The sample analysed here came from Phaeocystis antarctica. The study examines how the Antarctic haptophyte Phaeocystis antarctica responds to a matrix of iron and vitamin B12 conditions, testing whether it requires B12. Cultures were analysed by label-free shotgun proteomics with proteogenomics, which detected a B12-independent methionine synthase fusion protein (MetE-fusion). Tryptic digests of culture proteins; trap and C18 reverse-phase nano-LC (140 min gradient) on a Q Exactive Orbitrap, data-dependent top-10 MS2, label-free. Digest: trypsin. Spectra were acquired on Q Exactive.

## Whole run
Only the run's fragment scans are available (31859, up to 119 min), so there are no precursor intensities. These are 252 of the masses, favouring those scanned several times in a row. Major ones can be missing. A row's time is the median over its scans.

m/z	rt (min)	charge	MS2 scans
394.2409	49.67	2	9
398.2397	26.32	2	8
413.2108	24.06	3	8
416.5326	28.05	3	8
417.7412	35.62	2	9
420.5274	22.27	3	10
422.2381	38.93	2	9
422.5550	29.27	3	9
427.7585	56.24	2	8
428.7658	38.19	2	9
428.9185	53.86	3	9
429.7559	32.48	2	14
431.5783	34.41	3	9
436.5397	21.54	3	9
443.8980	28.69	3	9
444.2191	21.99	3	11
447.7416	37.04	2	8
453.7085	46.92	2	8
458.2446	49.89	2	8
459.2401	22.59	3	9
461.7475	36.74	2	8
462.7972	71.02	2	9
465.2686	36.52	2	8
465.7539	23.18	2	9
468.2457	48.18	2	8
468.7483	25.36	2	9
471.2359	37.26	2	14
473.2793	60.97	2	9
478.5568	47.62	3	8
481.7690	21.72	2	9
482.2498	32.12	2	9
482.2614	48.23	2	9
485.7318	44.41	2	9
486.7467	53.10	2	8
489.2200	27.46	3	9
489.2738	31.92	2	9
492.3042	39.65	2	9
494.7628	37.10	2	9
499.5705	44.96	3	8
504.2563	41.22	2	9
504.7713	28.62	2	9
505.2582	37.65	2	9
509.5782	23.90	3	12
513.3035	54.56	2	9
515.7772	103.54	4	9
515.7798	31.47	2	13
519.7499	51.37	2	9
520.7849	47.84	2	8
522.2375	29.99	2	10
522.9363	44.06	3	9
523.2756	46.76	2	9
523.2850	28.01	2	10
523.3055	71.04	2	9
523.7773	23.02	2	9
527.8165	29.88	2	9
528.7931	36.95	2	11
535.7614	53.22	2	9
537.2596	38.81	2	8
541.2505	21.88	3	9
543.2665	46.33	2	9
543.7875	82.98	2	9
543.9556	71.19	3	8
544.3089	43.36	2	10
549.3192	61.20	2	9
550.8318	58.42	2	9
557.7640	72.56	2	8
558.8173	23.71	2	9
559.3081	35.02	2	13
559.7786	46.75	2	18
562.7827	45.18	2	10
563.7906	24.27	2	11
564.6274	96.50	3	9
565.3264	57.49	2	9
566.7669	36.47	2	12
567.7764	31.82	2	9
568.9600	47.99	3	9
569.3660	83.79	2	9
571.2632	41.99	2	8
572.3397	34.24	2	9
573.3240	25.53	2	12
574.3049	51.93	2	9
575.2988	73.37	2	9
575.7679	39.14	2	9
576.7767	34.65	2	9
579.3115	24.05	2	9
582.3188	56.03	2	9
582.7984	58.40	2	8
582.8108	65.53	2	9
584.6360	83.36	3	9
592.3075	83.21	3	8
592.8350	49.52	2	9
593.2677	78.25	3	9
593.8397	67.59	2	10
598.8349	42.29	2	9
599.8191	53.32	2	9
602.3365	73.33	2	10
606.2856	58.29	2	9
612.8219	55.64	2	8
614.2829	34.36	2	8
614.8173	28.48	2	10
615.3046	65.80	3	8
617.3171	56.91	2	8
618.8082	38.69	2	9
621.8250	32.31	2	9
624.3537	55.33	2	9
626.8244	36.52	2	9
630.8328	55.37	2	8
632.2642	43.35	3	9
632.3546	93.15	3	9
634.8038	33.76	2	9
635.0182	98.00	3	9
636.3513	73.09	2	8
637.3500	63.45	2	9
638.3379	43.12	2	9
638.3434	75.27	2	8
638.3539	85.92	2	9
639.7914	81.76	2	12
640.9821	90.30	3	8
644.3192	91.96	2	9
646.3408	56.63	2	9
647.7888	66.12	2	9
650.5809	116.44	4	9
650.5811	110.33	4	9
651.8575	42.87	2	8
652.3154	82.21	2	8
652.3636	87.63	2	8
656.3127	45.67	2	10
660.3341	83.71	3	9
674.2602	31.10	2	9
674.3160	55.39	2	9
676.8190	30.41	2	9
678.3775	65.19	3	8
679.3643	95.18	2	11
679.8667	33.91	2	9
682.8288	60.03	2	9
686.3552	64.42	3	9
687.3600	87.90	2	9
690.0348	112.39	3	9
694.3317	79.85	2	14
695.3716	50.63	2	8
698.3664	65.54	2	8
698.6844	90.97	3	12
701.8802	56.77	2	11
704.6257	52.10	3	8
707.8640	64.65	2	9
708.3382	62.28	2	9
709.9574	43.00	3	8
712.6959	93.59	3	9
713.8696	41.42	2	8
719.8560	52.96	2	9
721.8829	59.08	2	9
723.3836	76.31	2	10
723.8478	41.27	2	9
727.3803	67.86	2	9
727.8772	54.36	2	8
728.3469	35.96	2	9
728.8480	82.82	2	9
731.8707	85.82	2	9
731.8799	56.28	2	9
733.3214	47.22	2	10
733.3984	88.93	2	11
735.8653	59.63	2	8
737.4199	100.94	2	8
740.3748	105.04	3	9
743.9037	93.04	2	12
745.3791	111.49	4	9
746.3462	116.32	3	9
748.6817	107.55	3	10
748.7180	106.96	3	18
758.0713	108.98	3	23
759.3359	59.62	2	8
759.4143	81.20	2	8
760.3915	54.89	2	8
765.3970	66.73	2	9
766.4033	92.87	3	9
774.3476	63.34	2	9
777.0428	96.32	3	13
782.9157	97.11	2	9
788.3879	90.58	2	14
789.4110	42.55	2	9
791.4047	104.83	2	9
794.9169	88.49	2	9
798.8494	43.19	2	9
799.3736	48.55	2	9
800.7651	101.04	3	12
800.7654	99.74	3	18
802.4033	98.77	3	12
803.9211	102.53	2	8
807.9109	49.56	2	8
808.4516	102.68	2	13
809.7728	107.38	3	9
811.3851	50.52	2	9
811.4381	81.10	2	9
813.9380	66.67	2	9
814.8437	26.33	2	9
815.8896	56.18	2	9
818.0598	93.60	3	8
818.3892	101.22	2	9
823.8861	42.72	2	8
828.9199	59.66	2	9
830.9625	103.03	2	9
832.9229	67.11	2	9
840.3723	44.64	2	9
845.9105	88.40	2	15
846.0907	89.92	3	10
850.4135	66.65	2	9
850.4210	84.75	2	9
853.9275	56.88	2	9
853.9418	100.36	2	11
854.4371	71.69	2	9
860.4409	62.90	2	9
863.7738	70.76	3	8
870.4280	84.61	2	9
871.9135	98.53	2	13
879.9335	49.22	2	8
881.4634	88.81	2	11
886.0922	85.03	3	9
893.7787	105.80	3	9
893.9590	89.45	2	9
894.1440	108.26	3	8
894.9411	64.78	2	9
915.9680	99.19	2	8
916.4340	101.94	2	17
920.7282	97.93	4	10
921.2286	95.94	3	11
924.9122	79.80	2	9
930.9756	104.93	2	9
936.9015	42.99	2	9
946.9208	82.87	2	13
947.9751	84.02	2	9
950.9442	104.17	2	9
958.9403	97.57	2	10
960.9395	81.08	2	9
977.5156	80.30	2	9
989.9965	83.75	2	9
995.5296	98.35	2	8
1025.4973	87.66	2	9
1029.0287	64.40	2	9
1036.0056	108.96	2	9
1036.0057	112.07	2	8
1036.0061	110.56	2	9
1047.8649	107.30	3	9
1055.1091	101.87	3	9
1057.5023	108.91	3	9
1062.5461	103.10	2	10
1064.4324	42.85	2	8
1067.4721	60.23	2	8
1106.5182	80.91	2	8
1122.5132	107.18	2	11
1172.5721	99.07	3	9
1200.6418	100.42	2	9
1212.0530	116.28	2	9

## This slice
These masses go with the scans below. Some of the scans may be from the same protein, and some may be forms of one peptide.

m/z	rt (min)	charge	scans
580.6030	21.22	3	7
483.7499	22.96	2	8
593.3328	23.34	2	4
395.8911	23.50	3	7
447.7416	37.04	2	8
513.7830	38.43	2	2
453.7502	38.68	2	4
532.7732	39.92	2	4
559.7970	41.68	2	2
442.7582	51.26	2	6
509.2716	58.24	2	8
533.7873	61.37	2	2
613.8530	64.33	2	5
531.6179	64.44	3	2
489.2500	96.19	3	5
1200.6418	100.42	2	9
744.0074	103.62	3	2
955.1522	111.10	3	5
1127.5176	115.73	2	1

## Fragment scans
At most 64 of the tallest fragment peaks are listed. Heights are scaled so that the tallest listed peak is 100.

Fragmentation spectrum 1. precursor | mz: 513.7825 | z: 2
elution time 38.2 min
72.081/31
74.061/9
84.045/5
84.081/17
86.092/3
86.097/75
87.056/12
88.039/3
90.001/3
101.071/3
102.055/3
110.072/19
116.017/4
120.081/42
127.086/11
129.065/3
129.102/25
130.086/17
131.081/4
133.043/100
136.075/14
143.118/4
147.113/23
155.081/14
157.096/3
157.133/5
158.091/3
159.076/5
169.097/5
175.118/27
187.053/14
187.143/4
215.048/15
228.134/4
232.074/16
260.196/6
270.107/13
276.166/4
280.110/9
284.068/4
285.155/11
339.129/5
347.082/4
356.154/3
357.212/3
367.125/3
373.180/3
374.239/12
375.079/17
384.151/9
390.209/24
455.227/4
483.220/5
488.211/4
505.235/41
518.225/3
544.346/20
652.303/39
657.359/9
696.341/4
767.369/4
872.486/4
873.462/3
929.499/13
Likeliest peptide: PGDNVGLNIK
Probability correct: 99%
Runners-up: -
Assignments: 72.08 immonium V | 84.08 immonium K-NH3 | 86.10 immonium L/I | 87.06 immonium N | 88.04 immonium D | 127.09 a(2) | 129.10 y(1)-H2O | 130.09 y(1)-NH3 | 147.11 y(1) | 155.08 b(2) | 260.20 y(2) | 270.11 b(3) | 285.16 int. GLN | 356.15 a(4) | 357.21 y(3)-NH3 | 367.13 b(4)-NH3 | 374.24 y(3) | 384.15 b(4) | 455.23 a(5) | 483.22 b(5) | 544.35 y(5) | 767.37 b(8) | 872.49 y(8) | 929.50 y(9)

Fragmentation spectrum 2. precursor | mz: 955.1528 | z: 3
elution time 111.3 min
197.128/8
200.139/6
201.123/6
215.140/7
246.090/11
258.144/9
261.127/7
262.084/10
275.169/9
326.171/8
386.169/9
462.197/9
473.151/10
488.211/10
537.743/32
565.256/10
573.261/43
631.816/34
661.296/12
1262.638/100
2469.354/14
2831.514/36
Likeliest peptide: NM[Oxidation]ISGAAQADVALLMVPADGNFTTAIQK
Probability correct: 60%
Runners-up: another sequence or form (confidence 40%)
Assignments: 197.13 int. VP | 201.12 int. IS | 258.14 y(2)-NH3 | 261.13 int. M[Oxidation]I | 262.08 b(2) | 275.17 y(2) | 462.20 b(4) | 631.82 y(12)++ | 661.30 b(7) | 1262.64 y(12)

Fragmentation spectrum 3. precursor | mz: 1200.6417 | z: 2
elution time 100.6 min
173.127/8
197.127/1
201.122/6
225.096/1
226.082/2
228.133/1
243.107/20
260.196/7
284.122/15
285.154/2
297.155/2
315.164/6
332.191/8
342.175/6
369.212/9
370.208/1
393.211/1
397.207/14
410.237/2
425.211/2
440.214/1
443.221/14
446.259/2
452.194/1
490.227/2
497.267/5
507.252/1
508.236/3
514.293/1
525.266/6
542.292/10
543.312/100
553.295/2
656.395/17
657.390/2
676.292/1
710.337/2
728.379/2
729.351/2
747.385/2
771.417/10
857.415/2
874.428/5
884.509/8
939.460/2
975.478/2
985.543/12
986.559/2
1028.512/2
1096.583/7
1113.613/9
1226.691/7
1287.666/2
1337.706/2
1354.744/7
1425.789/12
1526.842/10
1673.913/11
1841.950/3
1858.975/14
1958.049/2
Likeliest peptide: SLNQVGQFTAQIQTLDIPGEIK
Probability correct: 99%
Runners-up: -
Assignments: 173.13 a(2) | 201.12 b(2) | 228.13 int. LN | 243.11 int. NQ | 260.20 y(2) | 284.12 int. PGE | 285.15 int. QVG | 297.16 b(3)-H2O | 315.16 b(3) | 342.18 int. NQV | 370.21 int. QIQ | 397.21 int. IPGE | 425.21 b(4)-H2O | 443.22 b(4) | 446.26 y(4) | 514.29 a(5) | 525.27 b(5)-NH3 | 542.29 b(5) | 543.31 y(5) | 656.40 y(6) | 710.34 b(7)-NH3 | 771.42 y(7) | 857.42 b(8)-NH3 | 874.43 b(8) | 884.51 y(8) | 975.48 b(9) | 985.54 y(9) | 1028.51 b(10)-H2O | 1096.58 y(10)-NH3 | 1113.61 y(10) | 1226.69 y(11) | 1287.67 b(12) | 1337.71 y(12)-NH3 | 1354.74 y(12) | 1425.79 y(13) | 1526.84 y(14) | 1673.91 y(15) | 1841.95 y(17)-NH3 | 1858.98 y(17) | 1958.05 y(18)

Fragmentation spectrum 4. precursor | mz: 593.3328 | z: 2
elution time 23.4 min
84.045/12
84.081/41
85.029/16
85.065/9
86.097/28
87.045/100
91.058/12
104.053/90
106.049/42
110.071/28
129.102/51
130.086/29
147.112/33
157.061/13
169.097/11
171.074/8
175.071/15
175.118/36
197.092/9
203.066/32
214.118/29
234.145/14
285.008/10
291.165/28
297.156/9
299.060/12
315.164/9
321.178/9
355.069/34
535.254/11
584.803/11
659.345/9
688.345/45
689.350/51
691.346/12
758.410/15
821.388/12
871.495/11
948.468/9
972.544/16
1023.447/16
Likeliest peptide: VNTLVRPDGSK
Probability correct: 99%
Runners-up: -
Assignments: 84.08 immonium K-NH3 | 86.10 immonium L/I | 129.10 y(1)-H2O | 130.09 y(1)-NH3 | 147.11 y(1) | 197.09 b(2)-NH3 | 214.12 b(2) | 234.15 y(2) | 291.17 y(3) | 297.16 b(3)-H2O | 315.16 b(3) | 659.35 y(6) | 758.41 y(7) | 871.50 y(8) | 972.54 y(9)

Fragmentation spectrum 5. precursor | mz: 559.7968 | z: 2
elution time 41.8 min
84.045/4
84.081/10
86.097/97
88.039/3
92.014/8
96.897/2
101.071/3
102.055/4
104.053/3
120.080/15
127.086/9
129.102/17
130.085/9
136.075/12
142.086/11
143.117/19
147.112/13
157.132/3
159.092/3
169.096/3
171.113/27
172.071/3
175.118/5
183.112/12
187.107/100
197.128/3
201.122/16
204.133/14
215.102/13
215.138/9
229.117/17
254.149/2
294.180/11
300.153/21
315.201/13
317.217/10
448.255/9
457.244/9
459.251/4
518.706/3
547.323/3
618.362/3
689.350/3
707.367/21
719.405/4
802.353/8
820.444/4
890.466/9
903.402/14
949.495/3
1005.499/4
Likeliest peptide: LDGNTAVMLGK
Probability correct: 99%
Runners-up: -
Assignments: 84.08 immonium K-NH3 | 86.10 immonium L/I | 88.04 immonium D | 104.05 immonium M | 129.10 y(1)-H2O | 130.09 y(1)-NH3 | 143.12 int. AV-CO | 147.11 y(1) | 171.11 int. AV | 172.07 int. GN | 187.11 y(2)-NH3 | 201.12 a(2) | 204.13 y(2) | 229.12 b(2) | 317.22 y(3) | 448.26 y(4) | 547.32 y(5) | 618.36 y(6) | 719.41 y(7) | 890.47 y(9) | 1005.50 y(10)

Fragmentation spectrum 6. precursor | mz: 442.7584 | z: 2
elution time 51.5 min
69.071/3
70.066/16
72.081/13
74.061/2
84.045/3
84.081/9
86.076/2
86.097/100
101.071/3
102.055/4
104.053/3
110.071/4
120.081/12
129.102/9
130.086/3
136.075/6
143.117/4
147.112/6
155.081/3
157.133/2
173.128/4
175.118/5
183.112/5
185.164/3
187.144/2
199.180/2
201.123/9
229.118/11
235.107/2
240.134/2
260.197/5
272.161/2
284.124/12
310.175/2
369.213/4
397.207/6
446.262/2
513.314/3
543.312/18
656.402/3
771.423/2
Against scan 3, this peptide measures about 1515.77 Da lighter. The peaks in common include scan 3's y(2), y(4), y(5), y(6) and y(7).
Likeliest peptide: LDIPGEIK
Probability correct: 99%
Runners-up: -
Assignments: 70.07 immonium P | 84.05 immonium E-H2O | 84.08 immonium K-NH3 | 86.10 immonium L/I | 102.06 immonium E | 129.10 y(1)-H2O | 130.09 y(1)-NH3 | 147.11 y(1) | 155.08 int. PG | 201.12 a(2) | 229.12 b(2) | 260.20 y(2) | 272.16 y(5)++ | 284.12 int. PGE | 397.21 int. IPGE | 446.26 y(4) | 543.31 y(5) | 656.40 y(6) | 771.42 y(7)

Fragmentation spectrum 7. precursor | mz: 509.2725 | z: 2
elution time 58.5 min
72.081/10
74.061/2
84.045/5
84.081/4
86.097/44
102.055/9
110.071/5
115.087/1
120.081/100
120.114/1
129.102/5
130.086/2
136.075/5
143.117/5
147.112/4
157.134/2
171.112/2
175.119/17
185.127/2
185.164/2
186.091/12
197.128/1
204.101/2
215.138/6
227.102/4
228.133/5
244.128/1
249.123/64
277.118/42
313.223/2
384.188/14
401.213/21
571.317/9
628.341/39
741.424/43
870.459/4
Likeliest peptide: FELGGIPER
Probability correct: 99%
Runners-up: -
Assignments: 84.05 immonium E-H2O | 86.10 immonium L/I | 102.06 immonium E | 120.08 immonium F | 143.12 int. LG-CO | 171.11 int. LG | 175.12 y(1) | 227.10 int. PE | 228.13 int. LGG | 249.12 a(2) | 277.12 b(2) | 384.19 y(3)-NH3 | 401.21 y(3) | 571.32 y(5) | 628.34 y(6) | 741.42 y(7) | 870.46 y(8)

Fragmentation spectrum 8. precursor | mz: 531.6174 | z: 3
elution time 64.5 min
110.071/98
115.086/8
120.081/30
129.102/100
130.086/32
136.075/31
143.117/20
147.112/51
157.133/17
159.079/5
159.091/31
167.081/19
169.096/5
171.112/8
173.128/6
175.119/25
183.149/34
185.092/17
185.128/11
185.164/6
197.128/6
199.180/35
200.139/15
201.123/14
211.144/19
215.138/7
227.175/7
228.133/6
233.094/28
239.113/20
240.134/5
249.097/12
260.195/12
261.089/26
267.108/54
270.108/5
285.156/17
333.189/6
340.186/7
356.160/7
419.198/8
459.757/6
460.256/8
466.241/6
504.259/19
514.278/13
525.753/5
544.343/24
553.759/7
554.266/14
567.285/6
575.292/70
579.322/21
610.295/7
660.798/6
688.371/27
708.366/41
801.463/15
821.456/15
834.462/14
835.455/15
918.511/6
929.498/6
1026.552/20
Relative to scan 1, the neutral mass is about 566.28 Da heavier. The peaks in common include scan 1's y(1), y(2), y(5) and y(9).
Likeliest peptide: HETAKPGDNVGLNIK
Probability correct: 99%
Runners-up: -
Assignments: 110.07 immonium H | 129.10 y(1)-H2O | 130.09 y(1)-NH3 | 147.11 y(1) | 239.11 a(2) | 249.10 b(2)-H2O | 260.20 y(2) | 267.11 b(2) | 270.11 int. PGD | 285.16 int. GLN | 544.34 y(5) | 553.76 b(11)++ | 567.29 b(5) | 610.30 b(12)++ | 929.50 y(9) | 1026.55 y(10)

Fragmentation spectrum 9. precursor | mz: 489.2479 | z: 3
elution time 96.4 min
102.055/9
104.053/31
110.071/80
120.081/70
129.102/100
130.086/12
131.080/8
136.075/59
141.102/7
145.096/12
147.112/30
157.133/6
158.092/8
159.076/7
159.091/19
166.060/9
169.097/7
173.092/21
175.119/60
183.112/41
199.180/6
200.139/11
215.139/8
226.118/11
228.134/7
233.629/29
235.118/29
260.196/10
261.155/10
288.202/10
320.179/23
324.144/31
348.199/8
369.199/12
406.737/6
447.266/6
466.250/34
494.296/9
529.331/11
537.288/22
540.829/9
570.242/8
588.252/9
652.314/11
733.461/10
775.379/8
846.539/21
Likeliest peptide: WHYTIIDAPGHR
Probability correct: 99%
Runners-up: -
Assignments: 110.07 immonium H | 136.08 immonium Y | 158.09 y(1)-NH3 | 159.09 immonium W | 175.12 y(1) | 226.12 int. APG | 233.63 y(4)++ | 324.14 b(2) | 369.20 y(3) | 466.25 y(4) | 537.29 y(5) | 570.24 b(4)-H2O | 588.25 b(4) | 652.31 y(6)

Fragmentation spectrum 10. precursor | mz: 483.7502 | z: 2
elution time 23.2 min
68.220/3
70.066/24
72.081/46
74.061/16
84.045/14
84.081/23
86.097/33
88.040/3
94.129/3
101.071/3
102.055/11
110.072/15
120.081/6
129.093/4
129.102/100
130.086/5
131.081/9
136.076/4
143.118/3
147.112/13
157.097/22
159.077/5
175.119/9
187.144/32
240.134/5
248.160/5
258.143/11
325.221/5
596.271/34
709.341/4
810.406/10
Likeliest peptide: GVTISC[Carbamidomethyl]TTK
Probability correct: 99%
Runners-up: -
Assignments: 72.08 immonium V | 74.06 immonium T | 84.08 immonium K-NH3 | 86.10 immonium L/I | 129.10 a(2) | 130.09 y(1)-NH3 | 147.11 y(1) | 157.10 b(2) | 240.13 b(3)-H2O | 248.16 y(2) | 258.14 b(3) | 596.27 y(5) | 709.34 y(6) | 810.41 y(7)

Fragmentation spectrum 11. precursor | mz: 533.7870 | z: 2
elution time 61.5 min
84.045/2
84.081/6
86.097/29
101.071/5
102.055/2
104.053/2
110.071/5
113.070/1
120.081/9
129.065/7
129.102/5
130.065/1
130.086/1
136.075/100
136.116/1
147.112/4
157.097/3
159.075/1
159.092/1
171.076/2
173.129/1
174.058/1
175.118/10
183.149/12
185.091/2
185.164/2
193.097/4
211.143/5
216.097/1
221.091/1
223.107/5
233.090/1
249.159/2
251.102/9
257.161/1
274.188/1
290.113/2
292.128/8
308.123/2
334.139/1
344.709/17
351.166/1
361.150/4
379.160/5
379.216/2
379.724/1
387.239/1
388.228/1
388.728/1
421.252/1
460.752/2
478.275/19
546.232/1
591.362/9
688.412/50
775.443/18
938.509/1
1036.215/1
Likeliest peptide: AGYSPIGFVR
Probability correct: 99%
Runners-up: -
Assignments: 86.10 immonium L/I | 101.07 a(2) | 120.08 immonium F | 129.07 b(2) | 136.08 immonium Y | 157.10 int. SP-CO | 175.12 y(1) | 183.15 int. PI-CO | 185.09 int. SP | 193.10 int. GY-CO | 211.14 int. PI | 221.09 int. GY | 223.11 int. YS-CO | 233.09 int. YS-H2O | 251.10 int. YS | 257.16 y(2)-NH3 | 274.19 y(2) | 290.11 int. GYS-H2O | 292.13 b(3) | 308.12 int. GYS | 344.71 y(6)++ | 351.17 a(4) | 361.15 b(4)-H2O | 379.16 b(4) | 379.22 y(7)-H2O++ | 388.23 y(7)++ | 388.73 y(7)++ isotope | 421.25 y(3) | 460.75 y(8)-H2O++ | 478.28 y(4) | 591.36 y(5) | 688.41 y(6) | 775.44 y(7) | 938.51 y(8)

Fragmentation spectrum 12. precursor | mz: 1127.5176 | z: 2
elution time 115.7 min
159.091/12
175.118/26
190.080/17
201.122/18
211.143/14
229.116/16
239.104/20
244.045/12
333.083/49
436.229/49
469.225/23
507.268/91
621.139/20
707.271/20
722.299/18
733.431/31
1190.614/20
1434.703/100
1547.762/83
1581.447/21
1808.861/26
Likeliest peptide: DGC[Carbamidomethyl]LNFIDENDEVLIAGFGR
Probability correct: 90%
Runners-up: -
Assignments: 175.12 y(1) | 201.12 int. ID-CO | 229.12 int. ID | 333.08 b(3) | 436.23 y(4) | 507.27 y(5) | 707.27 b(6) | 733.43 y(7) | 1190.61 y(11) | 1434.70 y(13) | 1547.76 y(14) | 1808.86 y(16)

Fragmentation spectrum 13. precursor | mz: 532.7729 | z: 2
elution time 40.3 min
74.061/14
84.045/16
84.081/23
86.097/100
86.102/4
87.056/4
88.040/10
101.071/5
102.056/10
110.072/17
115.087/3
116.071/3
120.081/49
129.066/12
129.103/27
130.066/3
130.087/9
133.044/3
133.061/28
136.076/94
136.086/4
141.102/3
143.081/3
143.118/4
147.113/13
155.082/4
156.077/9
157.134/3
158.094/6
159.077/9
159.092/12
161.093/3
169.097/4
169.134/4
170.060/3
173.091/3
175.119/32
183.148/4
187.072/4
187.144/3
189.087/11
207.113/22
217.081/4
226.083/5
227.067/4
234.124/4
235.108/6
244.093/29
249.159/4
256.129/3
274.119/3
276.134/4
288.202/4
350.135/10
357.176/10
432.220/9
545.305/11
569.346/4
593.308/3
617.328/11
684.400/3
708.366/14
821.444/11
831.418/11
Likeliest peptide: DQLYLAGER
Probability correct: 99%
Runners-up: -
Assignments: 84.05 immonium E-H2O | 86.10 immonium L/I | 88.04 a(1) | 101.07 immonium Q | 102.06 immonium E | 129.07 int. AG | 136.08 immonium Y | 158.09 y(1)-NH3 | 159.08 int. GE-CO | 175.12 y(1) | 187.07 int. GE | 226.08 b(2)-H2O | 227.07 b(2)-NH3 | 244.09 b(2) | 357.18 b(3) | 432.22 y(4) | 545.31 y(5) | 708.37 y(6) | 821.44 y(7)

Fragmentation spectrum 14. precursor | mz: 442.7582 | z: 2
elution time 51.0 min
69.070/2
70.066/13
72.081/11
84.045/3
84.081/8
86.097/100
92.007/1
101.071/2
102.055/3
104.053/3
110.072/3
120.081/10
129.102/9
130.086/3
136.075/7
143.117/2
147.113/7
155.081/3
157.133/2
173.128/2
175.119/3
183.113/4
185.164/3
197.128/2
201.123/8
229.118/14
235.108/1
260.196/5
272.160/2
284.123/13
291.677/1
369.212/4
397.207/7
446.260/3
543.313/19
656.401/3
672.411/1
Same precursor as scan 6. Recurring here: that scan's b(2), y(1), y(2), y(4), y(5), y(5)++ and y(6).
Likeliest peptide: LDIPGEIK
Probability correct: 99%
Runners-up: -
Assignments: 70.07 immonium P | 84.05 immonium E-H2O | 84.08 immonium K-NH3 | 86.10 immonium L/I | 102.06 immonium E | 129.10 y(1)-H2O | 130.09 y(1)-NH3 | 147.11 y(1) | 155.08 int. PG | 201.12 a(2) | 229.12 b(2) | 260.20 y(2) | 272.16 y(5)++ | 284.12 int. PGE | 397.21 int. IPGE | 446.26 y(4) | 543.31 y(5) | 656.40 y(6)

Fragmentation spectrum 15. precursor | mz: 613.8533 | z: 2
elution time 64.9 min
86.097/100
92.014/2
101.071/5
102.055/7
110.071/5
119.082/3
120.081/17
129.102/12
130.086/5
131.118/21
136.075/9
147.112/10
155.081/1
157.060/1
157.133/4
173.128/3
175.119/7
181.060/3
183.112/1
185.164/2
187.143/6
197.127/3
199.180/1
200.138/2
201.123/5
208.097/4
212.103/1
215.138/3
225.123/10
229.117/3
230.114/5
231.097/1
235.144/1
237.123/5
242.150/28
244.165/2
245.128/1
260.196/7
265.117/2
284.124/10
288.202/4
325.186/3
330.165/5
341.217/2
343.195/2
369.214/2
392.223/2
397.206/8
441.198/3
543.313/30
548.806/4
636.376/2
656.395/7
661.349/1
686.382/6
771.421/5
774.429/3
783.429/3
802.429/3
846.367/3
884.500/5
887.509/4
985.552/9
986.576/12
Compared with scan 6, this peptide measures about 342.19 Da heavier. Shared peaks include that scan's y(1), y(2), y(5), y(6) and y(7).
Likeliest peptide: IQTLDIPGEIK
Probability correct: 99%
Runners-up: -
Assignments: 86.10 immonium L/I | 101.07 immonium Q | 102.06 immonium E | 129.10 y(1)-H2O | 130.09 y(1)-NH3 | 147.11 y(1) | 155.08 int. PG | 187.14 int. TL-CO | 197.13 int. TL-H2O | 201.12 int. LD-CO | 212.10 int. QT-H2O | 215.14 int. TL | 225.12 b(2)-NH3 | 229.12 int. LD | 230.11 int. QT | 242.15 b(2) | 260.20 y(2) | 284.12 int. PGE | 325.19 b(3)-H2O | 330.17 int. TLD | 343.20 b(3) | 397.21 int. IPGE | 543.31 y(5) | 656.40 y(6) | 771.42 y(7) | 884.50 y(8) | 985.55 y(9)

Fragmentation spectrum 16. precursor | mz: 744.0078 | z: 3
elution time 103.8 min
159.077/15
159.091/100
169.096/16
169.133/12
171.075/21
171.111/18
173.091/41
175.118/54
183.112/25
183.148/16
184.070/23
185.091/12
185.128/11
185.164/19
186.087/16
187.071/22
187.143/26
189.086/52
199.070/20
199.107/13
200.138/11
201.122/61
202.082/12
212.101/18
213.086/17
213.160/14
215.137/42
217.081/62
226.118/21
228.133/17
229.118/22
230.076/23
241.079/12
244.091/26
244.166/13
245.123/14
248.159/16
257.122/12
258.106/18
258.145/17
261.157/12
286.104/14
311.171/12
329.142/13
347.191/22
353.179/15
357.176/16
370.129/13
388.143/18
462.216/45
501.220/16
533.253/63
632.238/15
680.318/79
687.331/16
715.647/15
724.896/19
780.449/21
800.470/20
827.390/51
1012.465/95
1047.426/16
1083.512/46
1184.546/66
Likeliest peptide: DTSEAGAWEVTAGQFFADAEK
Probability correct: 90%
Runners-up: -
Assignments: 159.08 int. AD-CO | 159.09 immonium W | 173.09 int. TA | 183.11 int. VT-H2O | 186.09 int. GQ | 187.07 int. AD | 189.09 a(2) | 199.07 b(2)-H2O | 201.12 int. VT | 217.08 b(2) | 229.12 int. EV | 257.12 int. AGQ | 258.11 int. EAG | 258.15 y(2)-H2O | 286.10 b(3)-H2O | 329.14 int. EAGA | 347.19 y(3) | 462.22 y(4) | 533.25 y(5) | 680.32 y(6) | 827.39 y(7) | 1012.47 y(9) | 1083.51 y(10) | 1184.55 y(11)

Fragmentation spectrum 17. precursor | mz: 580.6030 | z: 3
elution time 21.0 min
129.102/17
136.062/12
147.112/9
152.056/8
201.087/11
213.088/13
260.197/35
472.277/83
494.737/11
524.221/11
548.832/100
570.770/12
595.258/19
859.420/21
Likeliest peptide: SNHNAAQSAGNTDPDLK
Probability correct: 90%
Runners-up: -
Assignments: 129.10 y(1)-H2O | 147.11 y(1) | 213.09 int. DP | 260.20 y(2) | 472.28 y(4) | 524.22 b(5) | 595.26 b(6) | 859.42 y(8)

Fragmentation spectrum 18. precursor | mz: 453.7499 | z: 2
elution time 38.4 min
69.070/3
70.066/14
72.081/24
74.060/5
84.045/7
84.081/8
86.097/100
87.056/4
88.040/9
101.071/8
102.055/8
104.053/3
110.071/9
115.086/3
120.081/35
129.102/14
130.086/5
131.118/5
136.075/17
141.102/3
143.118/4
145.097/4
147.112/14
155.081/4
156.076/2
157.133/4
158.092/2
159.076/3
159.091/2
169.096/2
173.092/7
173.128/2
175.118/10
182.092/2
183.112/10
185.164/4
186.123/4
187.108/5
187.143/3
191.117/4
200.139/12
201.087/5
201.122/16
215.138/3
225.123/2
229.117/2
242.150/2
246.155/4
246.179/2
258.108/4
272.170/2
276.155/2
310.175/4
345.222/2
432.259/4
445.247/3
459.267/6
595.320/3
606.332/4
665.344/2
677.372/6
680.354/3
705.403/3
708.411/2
Likeliest peptide: EVAFNVAR with an M+1 precursor
Probability correct: 80%
Runners-up: another sequence or form (confidence 20%)
Assignments: 72.08 immonium V | 84.05 immonium E-H2O | 87.06 immonium N | 102.06 a(1) | 120.08 immonium F | 158.09 y(1)-NH3 | 175.12 y(1) | 201.12 a(2) | 229.12 b(2) | 246.16 y(2) | 345.22 y(3) | 459.27 y(4) | 606.33 y(5) | 677.37 y(6)

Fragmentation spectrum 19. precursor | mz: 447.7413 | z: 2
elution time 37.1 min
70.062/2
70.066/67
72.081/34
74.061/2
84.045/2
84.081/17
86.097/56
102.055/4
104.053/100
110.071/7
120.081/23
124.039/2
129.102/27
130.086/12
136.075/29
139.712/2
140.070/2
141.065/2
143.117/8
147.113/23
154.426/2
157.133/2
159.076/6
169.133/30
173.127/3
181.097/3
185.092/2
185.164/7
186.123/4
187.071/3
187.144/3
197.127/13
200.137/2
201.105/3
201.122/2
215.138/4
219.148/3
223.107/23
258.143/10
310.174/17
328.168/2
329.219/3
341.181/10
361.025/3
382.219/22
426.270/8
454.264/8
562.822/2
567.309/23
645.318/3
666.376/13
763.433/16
Likeliest peptide: MPVSGIYK
Probability correct: 98%
Runners-up: -
Assignments: 70.07 immonium P | 72.08 immonium V | 84.08 immonium K-NH3 | 86.10 immonium L/I | 104.05 immonium M | 129.10 y(1)-H2O | 130.09 y(1)-NH3 | 136.08 immonium Y | 147.11 y(1) | 169.13 int. PV-CO | 197.13 int. PV | 201.11 a(2) | 258.14 int. SGI | 310.17 y(2) | 328.17 b(3) | 341.18 int. PVSG | 382.22 y(7)++ | 454.26 int. PVSGI | 567.31 y(5) | 666.38 y(6) | 763.43 y(7)

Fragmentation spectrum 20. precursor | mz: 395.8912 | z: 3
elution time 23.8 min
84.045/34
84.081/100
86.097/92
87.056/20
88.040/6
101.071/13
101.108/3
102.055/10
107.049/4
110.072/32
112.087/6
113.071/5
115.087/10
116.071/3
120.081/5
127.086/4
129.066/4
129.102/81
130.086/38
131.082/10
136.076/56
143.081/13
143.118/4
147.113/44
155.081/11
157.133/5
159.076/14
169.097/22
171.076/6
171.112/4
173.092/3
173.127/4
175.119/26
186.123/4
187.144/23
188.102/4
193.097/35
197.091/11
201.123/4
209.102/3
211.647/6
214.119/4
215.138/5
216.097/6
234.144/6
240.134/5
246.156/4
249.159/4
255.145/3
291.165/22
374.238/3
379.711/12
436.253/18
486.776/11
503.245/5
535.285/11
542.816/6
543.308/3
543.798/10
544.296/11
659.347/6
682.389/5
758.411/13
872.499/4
Same neutral mass as scan 4, in a different charge state and at about the same time. Shared peaks include that scan's b(2), y(1), y(2), y(3), y(6) and y(7).
Likeliest peptide: VNTLVRPDGSK
Probability correct: 99%
Runners-up: -
Assignments: 84.08 immonium K-NH3 | 86.10 immonium L/I | 87.06 immonium N | 88.04 immonium D | 101.11 immonium K | 112.09 immonium R-NH3 | 129.10 y(1)-H2O | 130.09 y(1)-NH3 | 147.11 y(1) | 186.12 a(2) | 197.09 b(2)-NH3 | 214.12 b(2) | 234.14 y(2) | 291.17 y(3) | 379.71 y(7)++ | 436.25 y(8)++ | 486.78 y(9)++ | 503.25 y(5) | 535.29 y(10)-NH3++ | 543.80 y(10)++ | 544.30 y(10)++ isotope | 659.35 y(6) | 758.41 y(7)

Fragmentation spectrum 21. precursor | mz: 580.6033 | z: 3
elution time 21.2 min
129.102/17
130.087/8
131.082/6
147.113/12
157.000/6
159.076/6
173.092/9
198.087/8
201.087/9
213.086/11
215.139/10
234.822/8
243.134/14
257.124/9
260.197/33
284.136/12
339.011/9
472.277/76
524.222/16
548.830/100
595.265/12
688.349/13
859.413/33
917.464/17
Same precursor as scan 17 and at about the same time. Recurring here: that scan's b(5), b(6), y(1), y(2), y(4) and y(8).
Likeliest peptide: SNHNAAQSAGNTDPDLK
Probability correct: 90%
Runners-up: -
Assignments: 129.10 y(1)-H2O | 130.09 y(1)-NH3 | 131.08 int. SA-CO | 147.11 y(1) | 159.08 int. SA | 213.09 int. DP | 257.12 int. NAA | 260.20 y(2) | 472.28 y(4) | 524.22 b(5) | 595.27 b(6) | 688.35 y(6) | 859.41 y(8)

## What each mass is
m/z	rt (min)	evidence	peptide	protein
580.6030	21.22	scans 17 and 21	SNHNAAQSAGNTDPDLK	T-complex protein 1 subunit alpha (A0A7S0EXG9)
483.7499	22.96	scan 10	GVTISC[Carbamidomethyl]TTK	Tr-type G domain-containing protein (A0A7S0ELL7)
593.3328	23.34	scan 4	VNTLVRPDGSK	Large ribosomal subunit protein uL23 N-terminal domain-containing protein (A0A7S0E9A1)
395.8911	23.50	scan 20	VNTLVRPDGSK	Large ribosomal subunit protein uL23 N-terminal domain-containing protein (A0A7S0E9A1)
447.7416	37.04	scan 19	MPVSGIYK	Tr-type G domain-containing protein (A0A7S0ELL7)
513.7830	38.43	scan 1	PGDNVGLNIK	Tr-type G domain-containing protein (A0A7S0ELL7)
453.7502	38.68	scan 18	EVAFNVAR with an M+1 precursor (uncertain)	T-complex protein 1 subunit alpha (A0A7S0EXG9), if the peptide is right
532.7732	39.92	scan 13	DQLYLAGER	T-complex protein 1 subunit alpha (A0A7S0EXG9)
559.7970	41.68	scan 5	LDGNTAVMLGK	Tr-type G domain-containing protein (A0A7S0ELL7)
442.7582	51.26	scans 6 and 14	LDIPGEIK	Tr-type G domain-containing protein (A0A7S0ELL7)
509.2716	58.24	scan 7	FELGGIPER	Tr-type G domain-containing protein (A0A7S0ELL7)
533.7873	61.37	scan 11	AGYSPIGFVR	Tr-type G domain-containing protein (A0A7S0ELL7)
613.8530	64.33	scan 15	IQTLDIPGEIK	Tr-type G domain-containing protein (A0A7S0ELL7)
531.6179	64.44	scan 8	HETAKPGDNVGLNIK	Tr-type G domain-containing protein (A0A7S0ELL7)
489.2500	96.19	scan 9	WHYTIIDAPGHR	Tr-type G domain-containing protein (A0A7S0ELL7)
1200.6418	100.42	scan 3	SLNQVGQFTAQIQTLDIPGEIK	Tr-type G domain-containing protein (A0A7S0ELL7)
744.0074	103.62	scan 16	DTSEAGAWEVTAGQFFADAEK	Calreticulin (A0A7S0HGS6)
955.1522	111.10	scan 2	NM[Oxidation]ISGAAQADVALLMVPADGNFTTAIQK (uncertain)	Tr-type G domain-containing protein (A0A7S0ELL7), if the peptide is right
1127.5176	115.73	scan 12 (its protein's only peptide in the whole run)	DGC[Carbamidomethyl]LNFIDENDEVLIAGFGR	Ribosomal protein S23 (A0A7S0I5F0) (rests on one peptide)

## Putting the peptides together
- Scans 1, 3, 5, 6, 7, 8, 9, 10, 11, 14, 15 and 19: 11 peptides of Tr-type G domain-containing protein (PANT1444_LOCUS10410, A0A7S0ELL7). These scans cover residues 30-38, 71-79, 86-97, 264-271, 320-334, 355-386 and 449-459 of its 479 residues. Scan 2 may belong here too.
- Scans 13, 17 and 21: 2 peptides of T-complex protein 1 subunit alpha (PANT1444_LOCUS13719, A0A7S0EXG9). These scans cover residues 4-12 and 473-489 of its 546 residues. Scan 18 may belong here too.